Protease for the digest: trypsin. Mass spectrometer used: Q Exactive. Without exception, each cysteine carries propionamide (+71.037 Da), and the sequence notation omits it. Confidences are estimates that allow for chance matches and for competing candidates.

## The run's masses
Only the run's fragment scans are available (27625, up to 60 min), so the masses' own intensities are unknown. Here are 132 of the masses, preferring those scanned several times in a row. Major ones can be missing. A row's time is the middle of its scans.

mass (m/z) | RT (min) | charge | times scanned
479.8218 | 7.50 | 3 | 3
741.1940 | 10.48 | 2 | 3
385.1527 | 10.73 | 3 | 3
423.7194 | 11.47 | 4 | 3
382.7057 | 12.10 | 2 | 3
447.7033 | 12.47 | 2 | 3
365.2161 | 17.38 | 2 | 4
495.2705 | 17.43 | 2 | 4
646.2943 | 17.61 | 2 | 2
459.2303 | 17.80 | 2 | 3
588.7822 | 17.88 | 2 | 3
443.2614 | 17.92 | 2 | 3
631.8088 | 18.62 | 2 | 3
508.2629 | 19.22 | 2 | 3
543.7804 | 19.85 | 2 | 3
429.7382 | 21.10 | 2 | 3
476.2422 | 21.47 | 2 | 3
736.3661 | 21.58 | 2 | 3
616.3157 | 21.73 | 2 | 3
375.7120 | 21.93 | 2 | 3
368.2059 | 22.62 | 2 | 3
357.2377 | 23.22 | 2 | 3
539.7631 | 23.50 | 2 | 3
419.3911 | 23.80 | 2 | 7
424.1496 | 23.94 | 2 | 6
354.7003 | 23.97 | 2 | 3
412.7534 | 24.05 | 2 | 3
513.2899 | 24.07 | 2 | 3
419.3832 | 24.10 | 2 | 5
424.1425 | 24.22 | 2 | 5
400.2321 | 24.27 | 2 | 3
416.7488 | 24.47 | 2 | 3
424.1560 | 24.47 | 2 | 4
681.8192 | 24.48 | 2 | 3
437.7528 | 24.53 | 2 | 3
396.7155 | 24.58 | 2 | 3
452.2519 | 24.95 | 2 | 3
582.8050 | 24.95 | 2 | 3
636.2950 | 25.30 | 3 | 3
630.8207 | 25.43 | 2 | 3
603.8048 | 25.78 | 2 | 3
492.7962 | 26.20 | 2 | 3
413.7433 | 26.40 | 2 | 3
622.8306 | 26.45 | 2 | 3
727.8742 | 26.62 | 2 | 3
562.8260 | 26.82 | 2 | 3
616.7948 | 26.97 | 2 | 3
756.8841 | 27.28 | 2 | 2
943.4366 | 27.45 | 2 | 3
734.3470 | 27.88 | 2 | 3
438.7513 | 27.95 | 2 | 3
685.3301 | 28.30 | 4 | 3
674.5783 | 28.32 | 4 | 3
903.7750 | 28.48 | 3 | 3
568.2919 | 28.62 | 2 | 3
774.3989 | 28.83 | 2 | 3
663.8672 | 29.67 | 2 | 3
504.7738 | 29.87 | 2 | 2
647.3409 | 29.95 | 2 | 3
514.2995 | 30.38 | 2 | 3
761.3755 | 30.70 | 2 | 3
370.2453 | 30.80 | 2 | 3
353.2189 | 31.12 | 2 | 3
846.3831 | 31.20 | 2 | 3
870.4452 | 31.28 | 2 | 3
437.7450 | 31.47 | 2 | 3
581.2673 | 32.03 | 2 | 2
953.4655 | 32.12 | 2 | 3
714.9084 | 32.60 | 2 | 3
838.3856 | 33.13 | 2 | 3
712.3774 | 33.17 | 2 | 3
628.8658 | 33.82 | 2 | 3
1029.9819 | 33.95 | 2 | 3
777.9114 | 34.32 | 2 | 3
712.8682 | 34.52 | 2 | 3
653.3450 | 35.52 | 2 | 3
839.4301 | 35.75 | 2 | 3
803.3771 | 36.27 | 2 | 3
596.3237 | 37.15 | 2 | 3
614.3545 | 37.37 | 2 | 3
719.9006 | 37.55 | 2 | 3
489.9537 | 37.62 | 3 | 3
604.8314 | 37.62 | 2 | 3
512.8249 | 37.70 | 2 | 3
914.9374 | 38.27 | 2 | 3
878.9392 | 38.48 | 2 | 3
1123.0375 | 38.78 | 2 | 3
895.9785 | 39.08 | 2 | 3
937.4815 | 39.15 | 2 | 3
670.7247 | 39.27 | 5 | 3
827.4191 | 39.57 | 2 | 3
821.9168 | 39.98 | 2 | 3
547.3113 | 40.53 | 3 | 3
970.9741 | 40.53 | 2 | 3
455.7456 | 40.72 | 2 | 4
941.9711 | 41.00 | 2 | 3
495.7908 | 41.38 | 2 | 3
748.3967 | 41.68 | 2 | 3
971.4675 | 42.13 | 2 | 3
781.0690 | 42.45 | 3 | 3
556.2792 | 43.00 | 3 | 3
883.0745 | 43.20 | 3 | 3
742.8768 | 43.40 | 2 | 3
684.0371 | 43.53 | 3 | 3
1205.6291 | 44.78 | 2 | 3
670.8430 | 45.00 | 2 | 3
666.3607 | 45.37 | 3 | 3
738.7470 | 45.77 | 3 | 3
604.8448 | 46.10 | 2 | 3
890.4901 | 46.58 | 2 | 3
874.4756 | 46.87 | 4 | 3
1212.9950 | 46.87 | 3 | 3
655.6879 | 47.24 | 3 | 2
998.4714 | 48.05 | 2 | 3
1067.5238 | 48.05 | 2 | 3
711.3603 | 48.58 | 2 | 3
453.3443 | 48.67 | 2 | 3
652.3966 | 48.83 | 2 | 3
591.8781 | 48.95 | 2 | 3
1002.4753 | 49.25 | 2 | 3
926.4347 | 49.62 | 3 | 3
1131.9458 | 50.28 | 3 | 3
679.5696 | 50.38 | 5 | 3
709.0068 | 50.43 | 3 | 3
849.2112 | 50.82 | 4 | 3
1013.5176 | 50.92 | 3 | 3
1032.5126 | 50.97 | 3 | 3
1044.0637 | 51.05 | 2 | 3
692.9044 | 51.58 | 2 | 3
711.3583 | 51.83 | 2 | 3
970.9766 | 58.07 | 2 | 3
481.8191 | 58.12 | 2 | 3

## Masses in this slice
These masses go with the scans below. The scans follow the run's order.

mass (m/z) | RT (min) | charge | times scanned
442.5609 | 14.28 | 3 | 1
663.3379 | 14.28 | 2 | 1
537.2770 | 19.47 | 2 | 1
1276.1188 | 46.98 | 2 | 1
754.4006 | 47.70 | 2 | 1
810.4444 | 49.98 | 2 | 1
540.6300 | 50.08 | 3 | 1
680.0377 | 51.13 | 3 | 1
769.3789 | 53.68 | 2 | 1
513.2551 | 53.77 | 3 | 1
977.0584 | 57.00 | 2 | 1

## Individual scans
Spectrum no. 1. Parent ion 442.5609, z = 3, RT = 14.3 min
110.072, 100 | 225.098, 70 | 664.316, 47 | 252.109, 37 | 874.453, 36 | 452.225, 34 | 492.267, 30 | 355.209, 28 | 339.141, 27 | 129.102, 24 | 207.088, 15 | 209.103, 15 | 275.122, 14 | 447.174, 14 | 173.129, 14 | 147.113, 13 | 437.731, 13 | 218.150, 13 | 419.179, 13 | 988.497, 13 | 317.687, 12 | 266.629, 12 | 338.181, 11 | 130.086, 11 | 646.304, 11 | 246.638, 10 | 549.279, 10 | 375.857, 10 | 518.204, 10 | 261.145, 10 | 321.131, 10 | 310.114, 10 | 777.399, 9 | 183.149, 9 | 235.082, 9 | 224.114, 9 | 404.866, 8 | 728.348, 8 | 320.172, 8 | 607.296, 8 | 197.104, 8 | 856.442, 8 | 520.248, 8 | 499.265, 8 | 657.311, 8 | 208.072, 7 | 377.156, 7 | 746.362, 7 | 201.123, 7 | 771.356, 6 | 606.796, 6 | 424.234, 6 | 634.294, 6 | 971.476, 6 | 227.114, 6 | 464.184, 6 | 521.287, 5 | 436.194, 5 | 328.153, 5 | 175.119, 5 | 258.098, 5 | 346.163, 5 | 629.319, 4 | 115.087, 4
Potential peptides: {"ISHNPLGDHHAK": "99%"}
Marked peaks: y1 +K = 147.113; y2 +A = 218.150; y3 +H = 355.209; y4 +H = 492.267; y4 2+ = 246.638; y5 +D = 607.296; y6 +G = 664.316; y7 +L = 777.399; y8 +P = 874.453; y8 2+ = 437.731; y9 +N = 988.497; y10 3+ +H = 375.857; y11 2+ +S = 606.796; y11 3+ = 404.866; b2 +IS = 201.123; b3 +H = 338.181; b4 +N = 452.225; b5 +P = 549.279; b9 = 971.476; y1-H2O = 129.102; y1-NH3 = 130.086; y6-H2O = 646.304; y8-H2O = 856.442; b3-H2O = 320.172; b5-NH3 2+ = 266.629; a2 = 173.129; a4 = 424.234; a5 = 521.287; int(SH-CO) = 197.104; int(SH-H2O) = 207.088; int(HA) = 209.103; int(HN-CO) = 224.114; int(SH) = 225.098; int(HN) = 252.109; int(GDH) = 310.114; int(SHN-H2O) = 321.131; int(SHN) = 339.141; int(HHA) = 346.163; int(SHNP) = 436.194; int(GDHH) = 447.174; int(PLGDH) = 520.248; int(PLGDHH) = 657.311; immonium H = 110.072

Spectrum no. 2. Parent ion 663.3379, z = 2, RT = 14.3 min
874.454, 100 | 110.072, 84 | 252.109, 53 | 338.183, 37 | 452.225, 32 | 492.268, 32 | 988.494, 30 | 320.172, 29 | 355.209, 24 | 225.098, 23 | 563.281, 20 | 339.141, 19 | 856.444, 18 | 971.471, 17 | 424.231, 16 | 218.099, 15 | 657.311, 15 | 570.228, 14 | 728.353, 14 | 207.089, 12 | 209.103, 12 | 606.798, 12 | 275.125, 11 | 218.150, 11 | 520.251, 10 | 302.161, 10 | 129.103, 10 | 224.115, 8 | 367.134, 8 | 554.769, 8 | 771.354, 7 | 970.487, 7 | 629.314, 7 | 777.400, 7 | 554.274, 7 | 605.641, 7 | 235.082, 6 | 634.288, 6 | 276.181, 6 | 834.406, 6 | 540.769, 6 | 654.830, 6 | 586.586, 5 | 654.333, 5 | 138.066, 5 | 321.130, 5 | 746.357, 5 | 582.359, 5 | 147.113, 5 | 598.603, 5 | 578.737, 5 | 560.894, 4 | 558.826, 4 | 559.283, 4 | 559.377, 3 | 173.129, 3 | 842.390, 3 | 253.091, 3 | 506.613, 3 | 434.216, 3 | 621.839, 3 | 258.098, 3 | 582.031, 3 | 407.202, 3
Same neutral mass as scan 1, in a different charge state and at about the same time. The peaks in common include that scan's y1, y2, y3, y4, y7, y8, y9 and y11 2+.
Potential peptides: {"ISHNPLGDHHAK": "99%"}
Marked peaks: y1 +K = 147.113; y2 +A = 218.150; y3 +H = 355.209; y4 +H = 492.268; y7 +LGD = 777.400; y8 +P = 874.454; y9 +N = 988.494; y10 2+ +H = 563.281; y11 2+ +S = 606.798; b3 +ISH = 338.183; b4 +N = 452.225; b8 = 834.406; b9 +H = 971.471; b10 2+ +H = 554.769; y1-H2O = 129.103; y8-H2O = 856.444; y9-H2O = 970.487; y10-H2O 2+ = 554.274; b3-H2O = 320.172; b4-H2O = 434.216; a2 = 173.129; a4 = 424.231; parent-H2O 2+ = 654.333; parent-NH3 2+ = 654.830; int(SH-H2O) = 207.089; int(HA) = 209.103; int(HN-CO) = 224.115; int(SH) = 225.098; int(HN) = 252.109; int(HH) = 275.125; int(SHN-H2O) = 321.130; int(SHN) = 339.141; int(PLGDH) = 520.251; int(PLGDHH) = 657.311; immonium H = 110.072

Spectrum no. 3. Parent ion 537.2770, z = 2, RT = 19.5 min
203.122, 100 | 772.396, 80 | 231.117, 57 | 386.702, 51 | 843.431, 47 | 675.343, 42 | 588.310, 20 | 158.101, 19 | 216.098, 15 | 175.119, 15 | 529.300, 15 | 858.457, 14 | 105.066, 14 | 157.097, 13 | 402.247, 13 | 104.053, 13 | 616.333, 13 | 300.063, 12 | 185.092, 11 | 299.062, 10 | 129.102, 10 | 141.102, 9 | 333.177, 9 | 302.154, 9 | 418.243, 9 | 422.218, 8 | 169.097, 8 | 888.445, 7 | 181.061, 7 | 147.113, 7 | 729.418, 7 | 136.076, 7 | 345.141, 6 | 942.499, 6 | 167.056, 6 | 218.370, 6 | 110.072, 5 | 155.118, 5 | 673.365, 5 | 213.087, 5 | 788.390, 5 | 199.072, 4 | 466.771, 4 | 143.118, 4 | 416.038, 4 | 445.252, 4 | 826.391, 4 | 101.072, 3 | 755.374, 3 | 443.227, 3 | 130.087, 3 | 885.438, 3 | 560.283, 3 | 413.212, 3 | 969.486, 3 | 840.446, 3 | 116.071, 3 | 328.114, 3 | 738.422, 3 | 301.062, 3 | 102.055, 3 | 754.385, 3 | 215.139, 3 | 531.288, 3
Potential peptides: {"MVAPSGEGAVR": "99%"}
Marked peaks: y1 +R = 175.119; y4 +GAV = 402.247; y5 +E = 531.288; y6 +G = 588.310; y7 +S = 675.343; y8 +P = 772.396; y8 2+ = 386.702; y9 +A = 843.431; y9 2+ = 422.218; y10 +V = 942.499; b2 +MV = 231.117; b3 +A = 302.154; y8-H2O = 754.385; y8-NH3 = 755.374; y9-H2O 2+ = 413.212; a2 = 203.122; int(AP-CO) = 141.102; int(PS-CO) = 157.097; int(AP) = 169.097; int(PS) = 185.092; immonium E = 102.055; immonium M = 104.053

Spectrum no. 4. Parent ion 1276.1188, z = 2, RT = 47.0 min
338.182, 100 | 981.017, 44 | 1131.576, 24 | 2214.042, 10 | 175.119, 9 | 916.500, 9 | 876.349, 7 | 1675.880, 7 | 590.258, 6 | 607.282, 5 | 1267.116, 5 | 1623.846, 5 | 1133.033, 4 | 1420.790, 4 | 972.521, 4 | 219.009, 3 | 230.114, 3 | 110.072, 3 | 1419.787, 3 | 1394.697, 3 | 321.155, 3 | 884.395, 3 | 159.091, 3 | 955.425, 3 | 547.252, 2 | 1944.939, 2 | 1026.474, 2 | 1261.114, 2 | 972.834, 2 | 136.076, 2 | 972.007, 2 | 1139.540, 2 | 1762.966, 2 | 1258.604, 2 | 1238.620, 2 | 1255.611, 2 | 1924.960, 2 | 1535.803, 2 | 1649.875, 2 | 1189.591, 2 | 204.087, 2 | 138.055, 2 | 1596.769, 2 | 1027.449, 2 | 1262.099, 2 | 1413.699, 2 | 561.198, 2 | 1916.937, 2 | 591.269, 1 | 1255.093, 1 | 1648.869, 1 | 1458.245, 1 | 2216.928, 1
Potential peptides: {"SSDWDERPALGVVLAAGGYPGDYR": "99%"}
Marked peaks: y1 +R = 175.119; y2 +Y = 338.182; y5 +PGD = 607.282; y8 +GGY = 884.395; y9 +A = 955.425; y10 +A = 1026.474; y11 +L = 1139.540; y12 +V = 1238.620; y14 +GV = 1394.697; y17 +PAL = 1675.880; y18 2+ +R = 916.500; y19 2+ +E = 981.017; y21 2+ +WD = 1131.576; b7 = 876.349; b19 = 1944.939; b22 +PGD = 2214.042; y2-NH3 = 321.155; y5-NH3 = 590.258; y19-H2O 2+ = 972.007; parent-H2O 2+ = 1267.116; immonium Y = 136.076; immonium W = 159.091

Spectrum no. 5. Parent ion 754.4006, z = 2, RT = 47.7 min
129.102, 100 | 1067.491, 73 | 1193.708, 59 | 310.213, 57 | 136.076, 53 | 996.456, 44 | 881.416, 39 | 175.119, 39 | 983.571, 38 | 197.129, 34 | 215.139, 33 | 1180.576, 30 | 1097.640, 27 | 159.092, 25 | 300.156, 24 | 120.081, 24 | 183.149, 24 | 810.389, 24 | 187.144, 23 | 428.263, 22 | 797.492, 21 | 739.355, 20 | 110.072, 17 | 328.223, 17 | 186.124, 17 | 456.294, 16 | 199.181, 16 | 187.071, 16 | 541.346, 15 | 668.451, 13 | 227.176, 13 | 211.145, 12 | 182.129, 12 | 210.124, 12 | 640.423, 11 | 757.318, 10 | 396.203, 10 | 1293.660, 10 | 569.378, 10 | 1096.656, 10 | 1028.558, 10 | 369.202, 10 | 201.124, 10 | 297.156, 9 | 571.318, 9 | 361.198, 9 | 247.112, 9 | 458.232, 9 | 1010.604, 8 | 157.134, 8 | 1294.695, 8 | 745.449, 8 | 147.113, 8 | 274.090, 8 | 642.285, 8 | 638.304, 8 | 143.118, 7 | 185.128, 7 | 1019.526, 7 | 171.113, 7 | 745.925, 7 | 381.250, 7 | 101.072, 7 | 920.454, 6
Potential peptides: {"LTLLADAATNYWR": "99%"}
Marked peaks: y1 +R = 175.119; y2 +W = 361.198; y4 +NY = 638.304; y5 +T = 739.355; y6 +A = 810.389; y8 +DA = 996.456; y9 +A = 1067.491; y10 +L = 1180.576; y11 +L = 1293.660; b2 +LT = 215.139; b3 +L = 328.223; b2-H2O = 197.129; b3-H2O = 310.213; a2 = 187.144; int(LA-CO) = 157.134; int(LA) = 185.128; int(AD) = 187.071; int(LL-CO) = 199.181; int(LL) = 227.176; int(LAD) = 300.156; immonium Y = 136.076; immonium W = 159.092

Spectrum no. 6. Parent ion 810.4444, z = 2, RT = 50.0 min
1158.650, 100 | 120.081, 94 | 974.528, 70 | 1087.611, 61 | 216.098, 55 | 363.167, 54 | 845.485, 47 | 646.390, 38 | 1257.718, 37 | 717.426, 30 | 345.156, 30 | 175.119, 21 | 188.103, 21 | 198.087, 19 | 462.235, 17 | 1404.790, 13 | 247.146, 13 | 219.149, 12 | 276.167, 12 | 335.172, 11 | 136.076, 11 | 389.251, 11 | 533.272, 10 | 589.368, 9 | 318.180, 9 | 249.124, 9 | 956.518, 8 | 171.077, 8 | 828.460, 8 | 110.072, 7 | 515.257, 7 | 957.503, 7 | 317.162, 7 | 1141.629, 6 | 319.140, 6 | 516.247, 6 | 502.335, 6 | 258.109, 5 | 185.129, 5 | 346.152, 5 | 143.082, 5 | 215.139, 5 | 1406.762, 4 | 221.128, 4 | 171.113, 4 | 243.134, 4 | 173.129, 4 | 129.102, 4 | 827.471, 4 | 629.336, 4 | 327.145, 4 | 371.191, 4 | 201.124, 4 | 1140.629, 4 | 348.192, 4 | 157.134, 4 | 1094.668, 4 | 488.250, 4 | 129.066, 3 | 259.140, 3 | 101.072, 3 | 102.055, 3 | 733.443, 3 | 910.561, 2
Potential peptides: {"NTFVALEQAGSLLTR": "99%"}
Marked peaks: y1 +R = 175.119; y2 +T = 276.167; y3 +L = 389.251; y4 +L = 502.335; y5 +S = 589.368; y6 +G = 646.390; y7 +A = 717.426; y8 +Q = 845.485; y9 +E = 974.528; y10 +L = 1087.611; y11 +A = 1158.650; y12 +V = 1257.718; y13 +F = 1404.790; b2 +NT = 216.098; b3 +F = 363.167; b4 +V = 462.235; b5 +A = 533.272; y2-NH3 = 259.140; y8-H2O = 827.471; y8-NH3 = 828.460; y9-H2O = 956.518; y9-NH3 = 957.503; y11-H2O = 1140.629; y11-NH3 = 1141.629; b2-H2O = 198.087; b3-H2O = 345.156; b5-H2O = 515.257; b5-NH3 = 516.247; b6-NH3 = 629.336; a2 = 188.103; a3 = 335.172; int(AG) = 129.066; int(AL-CO) = 157.134; int(VA) = 171.113; int(SL-CO) = 173.129; int(AL) = 185.129; int(SL) = 201.124; int(LT) = 215.139; int(FV-CO) = 219.149; int(TF-CO) = 221.128; int(LE) = 243.134; int(FV) = 247.146; int(TF) = 249.124; int(EQ) = 258.109; int(FVA) = 318.180; int(TFV) = 348.192; int(LEQ) = 371.191; immonium Q = 101.072; immonium E = 102.055; immonium F = 120.081

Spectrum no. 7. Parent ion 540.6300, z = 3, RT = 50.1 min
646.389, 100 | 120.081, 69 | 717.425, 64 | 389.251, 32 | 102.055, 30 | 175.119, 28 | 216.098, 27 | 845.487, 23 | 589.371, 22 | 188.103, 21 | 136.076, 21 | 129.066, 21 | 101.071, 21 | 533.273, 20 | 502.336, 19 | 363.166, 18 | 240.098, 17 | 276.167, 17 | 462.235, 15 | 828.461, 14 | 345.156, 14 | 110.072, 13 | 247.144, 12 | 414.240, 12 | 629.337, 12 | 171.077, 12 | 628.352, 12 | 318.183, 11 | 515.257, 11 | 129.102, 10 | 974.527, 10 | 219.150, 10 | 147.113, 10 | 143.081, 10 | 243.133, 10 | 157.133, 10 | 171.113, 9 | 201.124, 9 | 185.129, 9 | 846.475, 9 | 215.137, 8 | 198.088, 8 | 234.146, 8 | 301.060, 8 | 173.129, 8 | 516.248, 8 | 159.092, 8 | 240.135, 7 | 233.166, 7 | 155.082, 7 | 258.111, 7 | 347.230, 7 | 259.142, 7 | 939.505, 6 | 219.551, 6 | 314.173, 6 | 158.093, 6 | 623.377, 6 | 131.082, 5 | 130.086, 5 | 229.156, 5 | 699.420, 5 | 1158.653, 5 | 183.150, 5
The same neutral mass as scan 6, at another charge and at about the same time. Recurring here: that scan's y3, y4, y5, y6, y7, y8, y9 and y11.
Potential peptides: {"NTFVALEQAGSLLTR": "99%"}
Marked peaks: y1 +R = 175.119; y2 +T = 276.167; y3 +L = 389.251; y4 +L = 502.336; y5 +S = 589.371; y6 +G = 646.389; y7 +A = 717.425; y8 +Q = 845.487; y9 +E = 974.527; y11 +AL = 1158.653; b2 +NT = 216.098; b3 +F = 363.166; b4 +V = 462.235; b5 +A = 533.273; y1-NH3 = 158.093; y2-NH3 = 259.142; y7-H2O = 699.420; y8-NH3 = 828.461; y8-H2O 2+ = 414.240; b2-H2O = 198.088; b3-H2O = 345.156; b5-H2O = 515.257; b5-NH3 = 516.248; b6-H2O = 628.352; a2 = 188.103; int(AG) = 129.066; int(AL-CO) = 157.133; int(VA) = 171.113; int(SL-CO) = 173.129; int(AL) = 185.129; int(SL) = 201.124; int(LT) = 215.137; int(FV-CO) = 219.150; int(EQ-H2O) = 240.098; int(LE) = 243.133; int(FV) = 247.144; int(EQ) = 258.111; int(ALE) = 314.173; int(FVA) = 318.183; immonium Q = 101.071; immonium E = 102.055; immonium F = 120.081

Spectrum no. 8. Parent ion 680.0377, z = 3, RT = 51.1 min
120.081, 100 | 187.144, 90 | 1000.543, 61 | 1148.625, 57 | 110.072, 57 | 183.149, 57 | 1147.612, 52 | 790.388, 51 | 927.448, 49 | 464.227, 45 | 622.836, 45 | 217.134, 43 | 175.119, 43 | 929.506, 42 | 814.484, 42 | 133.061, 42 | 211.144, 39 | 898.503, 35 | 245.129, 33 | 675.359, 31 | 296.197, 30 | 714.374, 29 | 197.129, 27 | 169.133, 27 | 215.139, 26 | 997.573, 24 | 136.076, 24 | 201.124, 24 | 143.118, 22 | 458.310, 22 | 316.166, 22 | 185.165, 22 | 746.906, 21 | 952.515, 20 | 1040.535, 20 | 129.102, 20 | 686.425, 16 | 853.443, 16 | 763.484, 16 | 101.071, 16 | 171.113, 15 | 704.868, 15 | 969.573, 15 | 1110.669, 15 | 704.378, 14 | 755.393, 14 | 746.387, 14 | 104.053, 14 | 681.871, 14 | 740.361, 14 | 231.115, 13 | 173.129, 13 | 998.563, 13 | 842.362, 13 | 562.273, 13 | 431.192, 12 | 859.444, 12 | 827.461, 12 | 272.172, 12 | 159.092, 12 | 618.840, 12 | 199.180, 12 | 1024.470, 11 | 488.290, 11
Potential peptides: {"ERDLTVIAVLHDINMAAR selected as M+1": "99%"}
Marked peaks: y1 +R = 175.119; y5 = 562.273; y6 +I = 675.359; y7 +D = 790.388; y8 +H = 927.448; y8 2+ = 464.227; y9 +L = 1040.535; b6 = 714.374; b7 +I = 827.461; b8 +A = 898.503; b9 +V = 997.573; b10 +L = 1110.669; b12 2+ +HD = 681.871; a9 = 969.573; immonium M = 104.053; immonium H = 110.072

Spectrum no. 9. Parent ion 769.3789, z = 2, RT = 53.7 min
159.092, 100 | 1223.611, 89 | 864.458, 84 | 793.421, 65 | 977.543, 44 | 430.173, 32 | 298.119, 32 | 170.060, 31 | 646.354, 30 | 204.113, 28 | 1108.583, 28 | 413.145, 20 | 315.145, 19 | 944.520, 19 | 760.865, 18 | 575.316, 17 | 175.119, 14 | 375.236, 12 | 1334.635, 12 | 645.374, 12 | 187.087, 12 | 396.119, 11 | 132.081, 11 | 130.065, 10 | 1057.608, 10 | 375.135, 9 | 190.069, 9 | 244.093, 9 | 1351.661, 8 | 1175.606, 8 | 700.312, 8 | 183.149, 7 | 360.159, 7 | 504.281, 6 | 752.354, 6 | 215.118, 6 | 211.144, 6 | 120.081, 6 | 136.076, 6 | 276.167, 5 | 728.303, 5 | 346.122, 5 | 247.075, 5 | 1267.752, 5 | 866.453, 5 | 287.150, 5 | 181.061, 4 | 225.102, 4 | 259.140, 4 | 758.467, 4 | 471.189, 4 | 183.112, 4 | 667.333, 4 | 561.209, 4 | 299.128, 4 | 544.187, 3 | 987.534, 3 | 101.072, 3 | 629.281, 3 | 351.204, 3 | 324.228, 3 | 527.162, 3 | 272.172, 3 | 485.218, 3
Potential peptides: {"WQDMLAFAAEVTR": "99%"}
Marked peaks: y1 +R = 175.119; y2 +T = 276.167; y3 +V = 375.236; y4 +E = 504.281; y5 +A = 575.316; y6 +A = 646.354; y7 +F = 793.421; y8 +A = 864.458; y9 +L = 977.543; y10 +M = 1108.583; y11 +D = 1223.611; y12 +Q = 1351.661; b2 +WQ = 315.145; b3 +D = 430.173; b4 +M = 561.209; y2-NH3 = 259.140; y12-NH3 = 1334.635; y12-H2O 2+ = 667.333; b2-NH3 = 298.119; b3-NH3 = 413.145; b4-NH3 = 544.187; b6-NH3 = 728.303; a2 = 287.150; parent-NH3 2+ = 760.865; int(QD) = 244.093; int(DM) = 247.075; int(DML) = 360.159; int(QDM) = 375.135; immonium Q = 101.072; immonium F = 120.081; immonium W = 159.092

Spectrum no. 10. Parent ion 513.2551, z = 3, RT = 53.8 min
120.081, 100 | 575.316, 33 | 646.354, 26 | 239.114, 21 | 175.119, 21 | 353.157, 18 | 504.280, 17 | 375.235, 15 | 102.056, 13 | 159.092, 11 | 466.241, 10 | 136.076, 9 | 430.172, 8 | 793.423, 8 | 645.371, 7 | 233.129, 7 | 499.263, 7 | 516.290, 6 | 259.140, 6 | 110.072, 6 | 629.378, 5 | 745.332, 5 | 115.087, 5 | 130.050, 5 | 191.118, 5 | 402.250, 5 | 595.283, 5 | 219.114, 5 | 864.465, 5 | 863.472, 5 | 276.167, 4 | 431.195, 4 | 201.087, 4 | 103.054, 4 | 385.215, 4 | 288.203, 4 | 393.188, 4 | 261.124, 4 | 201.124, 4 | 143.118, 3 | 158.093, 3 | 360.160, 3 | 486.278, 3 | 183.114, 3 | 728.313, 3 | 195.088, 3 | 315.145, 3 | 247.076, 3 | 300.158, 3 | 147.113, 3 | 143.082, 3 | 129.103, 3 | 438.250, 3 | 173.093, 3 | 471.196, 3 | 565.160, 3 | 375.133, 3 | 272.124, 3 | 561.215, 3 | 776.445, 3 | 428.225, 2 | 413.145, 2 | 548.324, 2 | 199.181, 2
The same neutral mass as scan 9, at another charge and at about the same time. Shared peaks include scan 9's y1, y2, y3, y4, y5, y6, y7 and y8.
Potential peptides: {"WQDMLAFAAEVTR": "99%"}
Marked peaks: y1 +R = 175.119; y2 +T = 276.167; y3 +V = 375.235; y4 +E = 504.280; y5 +A = 575.316; y6 +A = 646.354; y7 +F = 793.423; y8 +A = 864.465; b2 +WQ = 315.145; b3 +D = 430.172; b4 +M = 561.215; b6 +LA = 745.332; y1-NH3 = 158.093; y2-NH3 = 259.140; b3-NH3 = 413.145; b6-NH3 = 728.313; int(AA-CO) = 115.087; int(AA) = 143.082; int(AE-CO) = 173.093; int(VT-H2O) = 183.114; int(AF-CO) = 191.118; int(AE) = 201.087; int(VT) = 201.124; int(AF) = 219.114; int(DM) = 247.076; int(AAE) = 272.124; int(AEV) = 300.158; int(DML) = 360.160; int(QDM) = 375.133; int(DMLA) = 431.195; immonium E = 102.056; immonium F = 120.081; immonium W = 159.092

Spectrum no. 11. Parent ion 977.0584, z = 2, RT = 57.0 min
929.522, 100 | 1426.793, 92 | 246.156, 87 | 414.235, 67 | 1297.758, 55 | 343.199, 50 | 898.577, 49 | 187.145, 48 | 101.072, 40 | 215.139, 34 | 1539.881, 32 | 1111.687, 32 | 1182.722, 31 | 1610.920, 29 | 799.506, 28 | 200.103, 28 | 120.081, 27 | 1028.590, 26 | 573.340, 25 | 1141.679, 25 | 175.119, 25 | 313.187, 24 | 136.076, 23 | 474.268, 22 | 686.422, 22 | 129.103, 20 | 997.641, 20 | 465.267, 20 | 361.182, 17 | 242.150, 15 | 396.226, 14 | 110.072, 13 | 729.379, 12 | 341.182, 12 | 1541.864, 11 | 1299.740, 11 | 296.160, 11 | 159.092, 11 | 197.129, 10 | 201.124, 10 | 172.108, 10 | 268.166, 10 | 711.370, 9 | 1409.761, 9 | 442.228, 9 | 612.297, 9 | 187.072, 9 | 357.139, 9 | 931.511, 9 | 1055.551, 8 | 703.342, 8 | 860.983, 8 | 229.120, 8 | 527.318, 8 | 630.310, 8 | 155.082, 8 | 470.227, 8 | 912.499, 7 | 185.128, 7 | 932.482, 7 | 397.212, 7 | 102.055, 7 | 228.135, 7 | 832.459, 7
Potential peptides: {"TLQAIEDANVVLLVIDAR": "99%"}
Marked peaks: y1 +R = 175.119; y2 +A = 246.156; y3 +D = 361.182; y4 +I = 474.268; y5 +V = 573.340; y6 +L = 686.422; y7 +L = 799.506; y8 +V = 898.577; y9 +V = 997.641; y10 +N = 1111.687; y11 +A = 1182.722; y12 +D = 1297.758; y13 +E = 1426.793; y14 +I = 1539.881; y15 +A = 1610.920; b2 +TL = 215.139; b3 +Q = 343.199; b4 +A = 414.235; b5 +I = 527.318; b10 = 1055.551; y13-NH3 = 1409.761; y16-H2O 2+ = 860.983; b2-H2O = 197.129; b4-H2O = 396.226; b4-NH3 = 397.212; a2 = 187.145; int(QA-CO) = 172.108; int(AI) = 185.128; int(DA) = 187.072; int(QA) = 200.103; int(ID-CO) = 201.124; int(ID) = 229.120; int(LQ) = 242.150; int(LQA) = 313.187; int(QAIE) = 442.228; immonium Q = 101.072; immonium E = 102.055

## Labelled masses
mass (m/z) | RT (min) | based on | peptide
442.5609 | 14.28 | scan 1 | ISHNPLGDHHAK
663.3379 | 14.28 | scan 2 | ISHNPLGDHHAK
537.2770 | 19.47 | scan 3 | MVAPSGEGAVR
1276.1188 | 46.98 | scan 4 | SSDWDERPALGVVLAAGGYPGDYR
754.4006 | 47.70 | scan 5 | LTLLADAATNYWR
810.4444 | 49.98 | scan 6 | NTFVALEQAGSLLTR
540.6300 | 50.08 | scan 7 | NTFVALEQAGSLLTR
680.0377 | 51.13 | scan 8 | ERDLTVIAVLHDINMAAR selected as M+1
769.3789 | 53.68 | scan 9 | WQDMLAFAAEVTR
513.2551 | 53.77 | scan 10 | WQDMLAFAAEVTR
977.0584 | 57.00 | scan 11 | TLQAIEDANVVLLVIDAR